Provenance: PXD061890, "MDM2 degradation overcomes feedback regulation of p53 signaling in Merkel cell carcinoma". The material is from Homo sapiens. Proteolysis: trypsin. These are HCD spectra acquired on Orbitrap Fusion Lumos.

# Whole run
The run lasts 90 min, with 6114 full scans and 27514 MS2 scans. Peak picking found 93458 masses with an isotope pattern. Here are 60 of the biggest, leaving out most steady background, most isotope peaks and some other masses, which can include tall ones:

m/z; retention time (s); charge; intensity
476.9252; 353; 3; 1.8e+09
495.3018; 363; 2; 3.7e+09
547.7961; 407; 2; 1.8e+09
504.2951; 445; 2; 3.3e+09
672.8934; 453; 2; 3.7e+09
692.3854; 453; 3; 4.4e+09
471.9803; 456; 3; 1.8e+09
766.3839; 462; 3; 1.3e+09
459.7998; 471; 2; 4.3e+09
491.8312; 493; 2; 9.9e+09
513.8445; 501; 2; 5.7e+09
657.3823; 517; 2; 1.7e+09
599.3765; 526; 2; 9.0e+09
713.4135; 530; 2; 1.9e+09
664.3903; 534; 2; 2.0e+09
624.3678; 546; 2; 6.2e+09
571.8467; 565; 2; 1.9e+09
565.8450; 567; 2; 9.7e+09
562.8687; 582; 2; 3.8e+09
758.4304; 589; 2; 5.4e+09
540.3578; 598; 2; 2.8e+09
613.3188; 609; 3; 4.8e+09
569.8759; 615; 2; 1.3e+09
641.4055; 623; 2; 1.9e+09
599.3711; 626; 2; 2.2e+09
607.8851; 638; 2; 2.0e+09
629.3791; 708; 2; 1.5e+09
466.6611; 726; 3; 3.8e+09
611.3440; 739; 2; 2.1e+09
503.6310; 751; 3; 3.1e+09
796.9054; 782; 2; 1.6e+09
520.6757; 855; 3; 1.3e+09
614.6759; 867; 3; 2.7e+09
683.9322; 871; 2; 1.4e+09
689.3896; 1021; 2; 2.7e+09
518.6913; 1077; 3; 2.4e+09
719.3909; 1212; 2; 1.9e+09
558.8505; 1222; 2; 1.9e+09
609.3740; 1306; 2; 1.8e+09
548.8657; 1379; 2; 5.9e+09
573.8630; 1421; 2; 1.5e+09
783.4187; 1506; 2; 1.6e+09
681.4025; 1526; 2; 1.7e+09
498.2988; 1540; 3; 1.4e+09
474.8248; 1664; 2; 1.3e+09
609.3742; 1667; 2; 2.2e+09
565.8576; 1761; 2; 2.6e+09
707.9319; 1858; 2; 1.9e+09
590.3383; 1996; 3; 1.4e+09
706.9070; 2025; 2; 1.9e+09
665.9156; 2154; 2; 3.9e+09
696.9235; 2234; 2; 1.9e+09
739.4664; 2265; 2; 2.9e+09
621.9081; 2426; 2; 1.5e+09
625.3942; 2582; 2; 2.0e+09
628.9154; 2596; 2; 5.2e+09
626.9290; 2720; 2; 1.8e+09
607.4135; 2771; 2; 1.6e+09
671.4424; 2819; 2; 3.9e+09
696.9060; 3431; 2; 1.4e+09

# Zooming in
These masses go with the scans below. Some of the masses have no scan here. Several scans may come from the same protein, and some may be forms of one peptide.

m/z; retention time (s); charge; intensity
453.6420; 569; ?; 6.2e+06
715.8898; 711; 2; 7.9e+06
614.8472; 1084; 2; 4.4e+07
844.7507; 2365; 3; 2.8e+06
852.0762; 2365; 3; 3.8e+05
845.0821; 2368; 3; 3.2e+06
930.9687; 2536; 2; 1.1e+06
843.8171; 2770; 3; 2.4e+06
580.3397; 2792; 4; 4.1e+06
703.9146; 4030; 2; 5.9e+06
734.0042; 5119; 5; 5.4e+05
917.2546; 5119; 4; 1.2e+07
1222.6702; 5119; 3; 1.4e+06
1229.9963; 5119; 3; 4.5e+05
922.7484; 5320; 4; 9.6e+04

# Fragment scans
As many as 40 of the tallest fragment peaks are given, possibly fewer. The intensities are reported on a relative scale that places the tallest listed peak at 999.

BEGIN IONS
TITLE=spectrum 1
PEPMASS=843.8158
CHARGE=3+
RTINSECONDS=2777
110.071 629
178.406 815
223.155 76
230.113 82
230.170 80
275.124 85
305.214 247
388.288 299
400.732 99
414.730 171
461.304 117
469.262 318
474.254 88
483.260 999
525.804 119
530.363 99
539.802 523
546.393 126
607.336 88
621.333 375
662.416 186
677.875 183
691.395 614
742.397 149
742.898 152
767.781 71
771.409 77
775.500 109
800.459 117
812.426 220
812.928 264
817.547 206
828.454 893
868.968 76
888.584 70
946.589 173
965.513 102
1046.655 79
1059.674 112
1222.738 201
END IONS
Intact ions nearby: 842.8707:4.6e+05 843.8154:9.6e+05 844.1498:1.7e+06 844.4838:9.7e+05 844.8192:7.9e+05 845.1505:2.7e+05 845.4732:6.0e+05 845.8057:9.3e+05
Top hit: [TMTpro]-ALSDHHIYLEGTLLK[TMTpro]PN
Match probability: 99%
Alternative assignments: -
Fragment matches: 110.071 is imm(H), 230.113 is y2, 275.124 is internal HH, 305.214 is tag ion, 414.730 is b5++, 474.254 is b6-H2O++, 483.260 is b6++, 530.363 is internal K[TMTpro]P, 539.802 is b7++, 546.393 is internal LK[TMTpro], 621.333 is b8++, 662.416 is y3, 677.875 is b9++, 691.395 is b4, 742.397 is b10++, 742.898 is b10++ 13C, 775.500 is y4, 800.459 is a5, 812.426 is b12-H2O++, 812.928 is b12-H2O++ 13C, 828.454 is b5, 868.968 is b13-H2O++, 888.584 is y5, 965.513 is b6, 1046.655 is y7

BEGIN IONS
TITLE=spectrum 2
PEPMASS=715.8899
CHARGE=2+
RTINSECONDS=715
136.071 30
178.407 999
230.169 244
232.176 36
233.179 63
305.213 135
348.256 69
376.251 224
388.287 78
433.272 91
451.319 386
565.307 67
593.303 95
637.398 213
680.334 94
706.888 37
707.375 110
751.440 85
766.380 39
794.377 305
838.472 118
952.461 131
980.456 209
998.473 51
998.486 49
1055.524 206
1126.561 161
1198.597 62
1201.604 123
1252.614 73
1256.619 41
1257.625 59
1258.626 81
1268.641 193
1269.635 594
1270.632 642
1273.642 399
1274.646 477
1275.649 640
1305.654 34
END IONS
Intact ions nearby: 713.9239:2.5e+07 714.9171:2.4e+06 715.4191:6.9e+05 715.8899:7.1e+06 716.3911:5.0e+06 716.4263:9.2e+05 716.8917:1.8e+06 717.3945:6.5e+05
Top hit: [TMTpro]-AGC[Carbamidomethyl]SNWK[TMTpro]
Match probability: 99%
Alternative assignments: -
Fragment matches: 305.213 is tag ion, 348.256 is a1, 376.251 is b1, 433.272 is b2, 451.319 is y1, 565.307 is a3, 593.303 is b3, 637.398 is y2, 680.334 is b4, 706.888 is parent-H2O++, 707.375 is parent-NH3++, 751.440 is y3, 766.380 is a5, 794.377 is b5, 838.472 is y4, 952.461 is a6, 980.456 is b6, 1055.524 is y6

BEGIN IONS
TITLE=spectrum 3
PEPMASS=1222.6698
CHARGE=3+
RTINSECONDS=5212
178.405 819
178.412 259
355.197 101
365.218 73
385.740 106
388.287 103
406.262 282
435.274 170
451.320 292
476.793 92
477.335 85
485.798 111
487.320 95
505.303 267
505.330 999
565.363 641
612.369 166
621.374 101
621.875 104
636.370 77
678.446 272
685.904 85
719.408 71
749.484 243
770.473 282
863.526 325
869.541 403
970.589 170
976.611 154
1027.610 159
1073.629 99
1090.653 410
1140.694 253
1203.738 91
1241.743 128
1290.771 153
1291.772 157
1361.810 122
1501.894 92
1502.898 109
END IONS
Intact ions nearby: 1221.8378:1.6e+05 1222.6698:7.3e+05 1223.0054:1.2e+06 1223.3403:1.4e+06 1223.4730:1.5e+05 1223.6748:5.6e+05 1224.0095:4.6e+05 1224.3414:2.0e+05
Top hit: [TMTpro]-TVPPAVTGITFLSGGQSEEEASINLNAINK[TMTpro]
Match probability: 99%
Alternative assignments: -
Fragment matches: 365.218 is internal VPPA, 406.262 is b1, 451.320 is y1, 477.335 is a2, 487.320 is b2-H2O, 505.330 is b2, 565.363 is y2, 678.446 is y3, 749.484 is y4, 770.473 is b5, 863.526 is y5, 869.541 is b6, 970.589 is b7, 976.611 is y6, 1027.610 is b8, 1073.629 is y7-NH3, 1090.653 is y7, 1140.694 is b9, 1203.738 is y8, 1241.743 is b10, 1290.771 is y9, 1291.772 is y9 13C, 1361.810 is y10, 1501.894 is b12, 1502.898 is b12 13C

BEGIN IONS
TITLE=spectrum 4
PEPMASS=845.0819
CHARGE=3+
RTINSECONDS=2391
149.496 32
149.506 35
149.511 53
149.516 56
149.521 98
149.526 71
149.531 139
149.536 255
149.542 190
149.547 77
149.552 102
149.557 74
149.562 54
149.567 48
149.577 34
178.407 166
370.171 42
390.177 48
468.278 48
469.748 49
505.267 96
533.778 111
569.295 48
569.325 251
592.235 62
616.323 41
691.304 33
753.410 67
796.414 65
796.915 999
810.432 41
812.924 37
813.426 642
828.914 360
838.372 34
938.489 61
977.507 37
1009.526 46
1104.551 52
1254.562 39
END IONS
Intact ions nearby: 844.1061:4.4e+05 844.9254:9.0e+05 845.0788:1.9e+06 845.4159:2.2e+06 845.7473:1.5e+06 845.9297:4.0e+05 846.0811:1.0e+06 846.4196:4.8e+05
Top hit: [TMTpro]-YTPSGQAGAAASESLFVSN[Deamidated]HAY
Match probability: 98%
Alternative assignments: -
Fragment matches: 390.177 is y3, 468.278 is b1, 569.325 is b2, 592.235 is y5, 691.304 is y6, 753.410 is b4, 810.432 is b5, 838.372 is y7, 938.489 is b6, 1009.526 is b7, 1254.562 is y11

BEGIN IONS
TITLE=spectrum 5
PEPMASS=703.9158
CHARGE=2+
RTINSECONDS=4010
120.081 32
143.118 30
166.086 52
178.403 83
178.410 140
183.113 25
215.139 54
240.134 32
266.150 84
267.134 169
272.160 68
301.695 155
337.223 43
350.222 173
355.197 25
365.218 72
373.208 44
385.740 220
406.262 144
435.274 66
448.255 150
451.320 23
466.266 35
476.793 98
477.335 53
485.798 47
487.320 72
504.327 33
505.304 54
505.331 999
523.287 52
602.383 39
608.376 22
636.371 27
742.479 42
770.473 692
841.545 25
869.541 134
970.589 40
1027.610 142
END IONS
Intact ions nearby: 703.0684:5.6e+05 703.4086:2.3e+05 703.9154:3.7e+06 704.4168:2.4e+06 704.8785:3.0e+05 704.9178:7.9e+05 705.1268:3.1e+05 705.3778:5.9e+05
Relative to scan 3, the neutral mass is about 2259.17 Da lighter. The peaks in common include that scan's b1, b2, b5, b6, b7 and b8.
Top hit: [TMTpro]-TVPPAVTGITF
Match probability: 99%
Alternative assignments: -
Fragment matches: 120.081 is imm(F), 166.086 is y1, 215.139 is internal IT, 266.150 is internal PPA, 267.134 is y2, 272.160 is internal AVT, 365.218 is internal VPPA, 373.208 is internal TGIT, 406.262 is b1, 466.266 is internal PPAVT, 477.335 is a2, 487.320 is b2-H2O, 505.331 is b2, 523.287 is internal PPAVTG, 602.383 is b3, 742.479 is a5, 770.473 is b5, 841.545 is a6, 869.541 is b6, 970.589 is b7, 1027.610 is b8

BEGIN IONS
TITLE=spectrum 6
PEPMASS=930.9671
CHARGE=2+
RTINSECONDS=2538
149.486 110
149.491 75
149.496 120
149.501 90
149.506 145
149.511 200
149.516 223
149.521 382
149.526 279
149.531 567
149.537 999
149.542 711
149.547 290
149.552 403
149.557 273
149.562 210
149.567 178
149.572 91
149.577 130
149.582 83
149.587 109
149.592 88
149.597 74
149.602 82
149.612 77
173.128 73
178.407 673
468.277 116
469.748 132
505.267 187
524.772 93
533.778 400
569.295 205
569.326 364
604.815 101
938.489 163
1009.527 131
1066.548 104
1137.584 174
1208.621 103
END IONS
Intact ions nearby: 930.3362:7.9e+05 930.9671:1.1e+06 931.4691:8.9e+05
Relative to scan 4, this peptide measures about 672.30 Da lighter. The peaks in common include scan 4's b1, b2, b6 and b7.
Top hit: [TMTpro]-YTPSGQAGAAASESLF
Match probability: 90%
Alternative assignments: -
Fragment matches: 468.277 is b1, 569.326 is b2, 938.489 is b6, 1009.527 is b7, 1066.548 is b8, 1137.584 is b9, 1208.621 is b10

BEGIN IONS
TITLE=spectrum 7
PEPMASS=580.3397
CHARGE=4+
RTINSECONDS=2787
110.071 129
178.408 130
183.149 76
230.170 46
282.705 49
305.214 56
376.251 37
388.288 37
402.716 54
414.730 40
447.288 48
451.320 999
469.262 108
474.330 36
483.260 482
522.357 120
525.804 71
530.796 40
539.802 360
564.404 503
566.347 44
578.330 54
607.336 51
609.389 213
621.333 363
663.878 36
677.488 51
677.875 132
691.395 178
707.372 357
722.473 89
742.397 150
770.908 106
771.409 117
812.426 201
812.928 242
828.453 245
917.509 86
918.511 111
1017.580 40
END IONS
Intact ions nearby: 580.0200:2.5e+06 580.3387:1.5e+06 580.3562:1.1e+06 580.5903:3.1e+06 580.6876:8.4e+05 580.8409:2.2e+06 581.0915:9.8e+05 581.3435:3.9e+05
Against scan 1, this peptide measures about 211.10 Da lighter. Shared peaks include scan 1's b4, b5, b5++, b6++, b7++, b8++, b9++ and b10++. Moved by the same mass: that scan's y3 to 451.320 (y1 here), y4 to 564.404 (y2 here), y5 to 677.488 (y3 here).
Top hit: [TMTpro]-ALSDHHIYLEGTLLK[TMTpro]
Match probability: 99%
Alternative assignments: -
Fragment matches: 110.071 is imm(H), 282.705 is y2++, 305.214 is tag ion, 376.251 is b1, 414.730 is b5++, 451.320 is y1, 483.260 is b6++, 530.796 is b7-H2O++, 539.802 is b7++, 564.404 is y2, 621.333 is b8++, 677.488 is y3, 677.875 is b9++, 691.395 is b4, 742.397 is b10++, 770.908 is b11++, 771.409 is b11++ 13C, 812.426 is b12-H2O++, 812.928 is b12-H2O++ 13C, 828.453 is b5

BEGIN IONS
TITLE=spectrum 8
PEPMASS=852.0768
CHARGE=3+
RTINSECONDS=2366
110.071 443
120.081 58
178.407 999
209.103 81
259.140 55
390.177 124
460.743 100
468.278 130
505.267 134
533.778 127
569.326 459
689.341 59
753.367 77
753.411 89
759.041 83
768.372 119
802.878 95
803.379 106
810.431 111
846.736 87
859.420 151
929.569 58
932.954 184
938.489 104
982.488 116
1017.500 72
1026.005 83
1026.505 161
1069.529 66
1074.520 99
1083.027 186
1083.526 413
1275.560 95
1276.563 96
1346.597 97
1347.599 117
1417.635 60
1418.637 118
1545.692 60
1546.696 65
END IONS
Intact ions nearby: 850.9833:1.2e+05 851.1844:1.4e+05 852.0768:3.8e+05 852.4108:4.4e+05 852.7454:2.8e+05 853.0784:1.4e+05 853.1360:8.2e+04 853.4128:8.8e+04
Top hit: [TMTpro]-YTPSGQAGAAASESLFVSNHAY + a sodium ion in place of a proton (+21.982 Da) (site open)
Match probability: 40%
Alternative assignments: -
Fragment matches: 110.071 is imm(H), 120.081 is imm(F), 390.177 is y3, 468.278 is b1, 569.326 is b2, 753.411 is b4, 810.431 is b5, 938.489 is b6, 1275.560 is y11, 1276.563 is y11 13C, 1346.597 is y12, 1347.599 is y12 13C, 1417.635 is y13, 1545.692 is y15, 1546.696 is y15 13C

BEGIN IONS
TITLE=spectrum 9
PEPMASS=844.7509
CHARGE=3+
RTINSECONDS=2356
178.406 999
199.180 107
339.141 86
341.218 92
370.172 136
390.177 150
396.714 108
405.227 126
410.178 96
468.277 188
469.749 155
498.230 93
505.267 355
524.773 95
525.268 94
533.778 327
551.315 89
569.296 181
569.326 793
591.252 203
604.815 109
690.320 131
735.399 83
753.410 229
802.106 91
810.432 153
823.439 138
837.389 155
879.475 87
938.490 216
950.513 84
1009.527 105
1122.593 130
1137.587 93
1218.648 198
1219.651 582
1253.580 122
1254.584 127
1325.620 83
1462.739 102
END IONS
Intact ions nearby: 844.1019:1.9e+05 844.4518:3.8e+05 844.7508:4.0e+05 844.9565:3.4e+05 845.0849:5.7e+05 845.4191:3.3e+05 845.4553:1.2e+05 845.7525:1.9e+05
Relative to scan 4, the neutral mass is about 0.99 Da lighter. Shared peaks include scan 4's b1, b2, b4, b5, b6, b7 and y3. Shifted by that mass: that scan's y5 to 591.252, y6 to 690.320, y7 to 837.389, y11 to 1253.580.
Top hit: [TMTpro]-YTPSGQAGAAASESLFVSNHAY
Match probability: 99%
Alternative assignments: -
Fragment matches: 339.141 is internal SNH, 370.172 is internal PSGQ, 390.177 is y3, 410.178 is internal SNHA, 468.277 is b1, 498.230 is internal PSGQAG, 551.315 is b2-H2O, 569.326 is b2, 591.252 is y5, 690.320 is y6, 735.399 is b4-H2O, 753.410 is b4, 810.432 is b5, 837.389 is y7, 938.490 is b6, 1009.527 is b7, 1137.587 is b9, 1253.580 is y11, 1254.584 is y11 13C

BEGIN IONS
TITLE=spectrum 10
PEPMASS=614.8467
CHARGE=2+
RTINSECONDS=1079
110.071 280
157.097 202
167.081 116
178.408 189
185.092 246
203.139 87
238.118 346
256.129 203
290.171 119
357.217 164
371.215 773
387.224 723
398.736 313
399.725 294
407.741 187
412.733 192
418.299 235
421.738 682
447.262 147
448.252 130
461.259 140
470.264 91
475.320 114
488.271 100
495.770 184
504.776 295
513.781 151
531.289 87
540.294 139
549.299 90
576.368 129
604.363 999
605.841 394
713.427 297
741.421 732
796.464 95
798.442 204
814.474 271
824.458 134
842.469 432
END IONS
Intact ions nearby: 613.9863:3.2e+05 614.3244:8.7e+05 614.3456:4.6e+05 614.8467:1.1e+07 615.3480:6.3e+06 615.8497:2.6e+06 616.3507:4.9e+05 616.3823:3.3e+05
Top hit: [TMTpro]-IGEHTPSAL
Match probability: 99%
Alternative assignments: -
Fragment matches: 110.071 is imm(H), 157.097 is internal PS-CO, 167.081 is internal PS-H2O, 185.092 is internal PS, 203.139 is y2, 238.118 is internal PSA-H2O, 256.129 is internal PSA, 290.171 is y3, 371.215 is b4++, 387.224 is y4, 412.733 is b5-H2O++, 418.299 is b1, 421.738 is b5++, 461.259 is b6-H2O++, 470.264 is b6++, 475.320 is b2, 488.271 is y5, 504.776 is b7-H2O++, 513.781 is b7++, 540.294 is b8-H2O++, 549.299 is b8++, 576.368 is a3, 604.363 is b3, 605.841 is parent-H2O++, 713.427 is a4, 741.421 is b4, 814.474 is a5, 824.458 is b5-H2O, 842.469 is b5

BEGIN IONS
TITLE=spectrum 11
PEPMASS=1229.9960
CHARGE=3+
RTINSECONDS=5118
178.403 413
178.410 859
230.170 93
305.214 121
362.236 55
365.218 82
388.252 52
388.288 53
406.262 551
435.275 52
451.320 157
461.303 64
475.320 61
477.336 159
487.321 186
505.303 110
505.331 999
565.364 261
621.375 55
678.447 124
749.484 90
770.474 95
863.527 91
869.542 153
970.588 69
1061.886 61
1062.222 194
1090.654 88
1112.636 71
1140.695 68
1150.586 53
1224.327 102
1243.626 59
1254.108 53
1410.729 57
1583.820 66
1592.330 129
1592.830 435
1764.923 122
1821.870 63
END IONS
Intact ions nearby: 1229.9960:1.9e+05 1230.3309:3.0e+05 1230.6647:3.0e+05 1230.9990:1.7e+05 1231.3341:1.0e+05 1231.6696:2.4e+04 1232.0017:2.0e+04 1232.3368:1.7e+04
Top hit: [TMTpro]-TVPPAVTGITFLSGGQSEEEASINLNAINK[TMTpro] plus a sodium ion in place of a proton (+21.982 Da), site not determined
Match probability: 40%
Alternative assignments: -
Fragment matches: 305.214 is tag ion, 365.218 is internal VPPA, 406.262 is b1, 451.320 is y1, 477.336 is a2, 487.321 is b2-H2O, 505.331 is b2, 565.364 is y2, 678.447 is y3, 749.484 is y4, 770.474 is b5, 863.527 is y5, 869.542 is b6, 970.588 is b7, 1061.886 is y28+++, 1062.222 is y28+++ 13C, 1090.654 is y7, 1140.695 is b9, 1150.586 is y19++, 1224.327 is parent-NH3+++, 1583.820 is y28-NH3++, 1592.330 is y28++, 1592.830 is y28++ 13C

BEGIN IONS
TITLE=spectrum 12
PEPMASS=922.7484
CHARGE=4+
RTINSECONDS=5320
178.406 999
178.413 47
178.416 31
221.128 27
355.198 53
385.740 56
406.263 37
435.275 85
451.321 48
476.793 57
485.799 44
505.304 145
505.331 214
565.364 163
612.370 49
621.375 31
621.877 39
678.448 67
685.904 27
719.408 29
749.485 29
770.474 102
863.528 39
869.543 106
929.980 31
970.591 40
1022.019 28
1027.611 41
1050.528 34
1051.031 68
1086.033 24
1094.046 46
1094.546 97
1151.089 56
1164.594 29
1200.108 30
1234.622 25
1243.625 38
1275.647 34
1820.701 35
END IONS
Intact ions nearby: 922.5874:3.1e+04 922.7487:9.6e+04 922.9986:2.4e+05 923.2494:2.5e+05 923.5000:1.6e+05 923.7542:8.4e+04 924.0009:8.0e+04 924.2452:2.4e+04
Top hit: [TMTpro]-TVPPAVTGITFLSGGQSEEEASINLNAINK[TMTpro] plus a sodium ion in place of a proton (+21.982 Da), site not determined
Match probability: 40%
Alternative assignments: -
Fragment matches: 406.263 is b1, 451.321 is y1, 505.331 is b2, 565.364 is y2, 678.448 is y3, 749.485 is y4, 770.474 is b5, 863.528 is y5, 869.543 is b6, 970.591 is b7, 1022.019 is y16++, 1027.611 is b8, 1050.528 is y17++, 1051.031 is y17++ 13C, 1094.046 is y18++, 1094.546 is y18++ 13C

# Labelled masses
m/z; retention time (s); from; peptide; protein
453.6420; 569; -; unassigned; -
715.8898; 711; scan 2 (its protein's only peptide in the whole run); [TMTpro]-AGC[Carbamidomethyl]SNWK[TMTpro]; CHST8 (or a close relative) (rests on one peptide)
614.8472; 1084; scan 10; [TMTpro]-IGEHTPSAL; ALDOA
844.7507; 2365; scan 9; [TMTpro]-YTPSGQAGAAASESLFVSNHAY; ALDOA
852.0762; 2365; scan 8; [TMTpro]-YTPSGQAGAAASESLFVSNHAY and a sodium ion in place of a proton (+21.982 Da), position not fixed by the fragments (only a guess); ALDOA, if the peptide is right
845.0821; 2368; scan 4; [TMTpro]-YTPSGQAGAAASESLFVSN[Deamidated]HAY; ALDOA
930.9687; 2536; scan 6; [TMTpro]-YTPSGQAGAAASESLF; ALDOA
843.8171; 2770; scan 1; [TMTpro]-ALSDHHIYLEGTLLK[TMTpro]PN; ALDOA
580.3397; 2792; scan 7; [TMTpro]-ALSDHHIYLEGTLLK[TMTpro]; ALDOA
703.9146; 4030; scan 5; [TMTpro]-TVPPAVTGITF; ALDOA
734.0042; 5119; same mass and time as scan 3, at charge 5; [TMTpro]-TVPPAVTGITFLSGGQSEEEASINLNAINK[TMTpro]; ALDOA
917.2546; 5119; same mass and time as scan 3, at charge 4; [TMTpro]-TVPPAVTGITFLSGGQSEEEASINLNAINK[TMTpro]; ALDOA
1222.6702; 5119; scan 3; [TMTpro]-TVPPAVTGITFLSGGQSEEEASINLNAINK[TMTpro]; ALDOA
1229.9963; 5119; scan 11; [TMTpro]-TVPPAVTGITFLSGGQSEEEASINLNAINK[TMTpro] plus a sodium ion in place of a proton (+21.982 Da), site not determined (only a guess); ALDOA, if the peptide is right
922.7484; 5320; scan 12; [TMTpro]-TVPPAVTGITFLSGGQSEEEASINLNAINK[TMTpro] plus a sodium ion in place of a proton (+21.982 Da), site not determined (only a guess); ALDOA, if the peptide is right

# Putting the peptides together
- Scans 1, 3, 4, 5, 6, 7, 9 and 10: 7 peptides of Fructose-bisphosphate aldolase A (ALDOA, P04075). These scans cover residues 154-162, 216-232, 260-289 and 343-364 of its 364 residues. Scans 8, 11 and 12 may belong here too.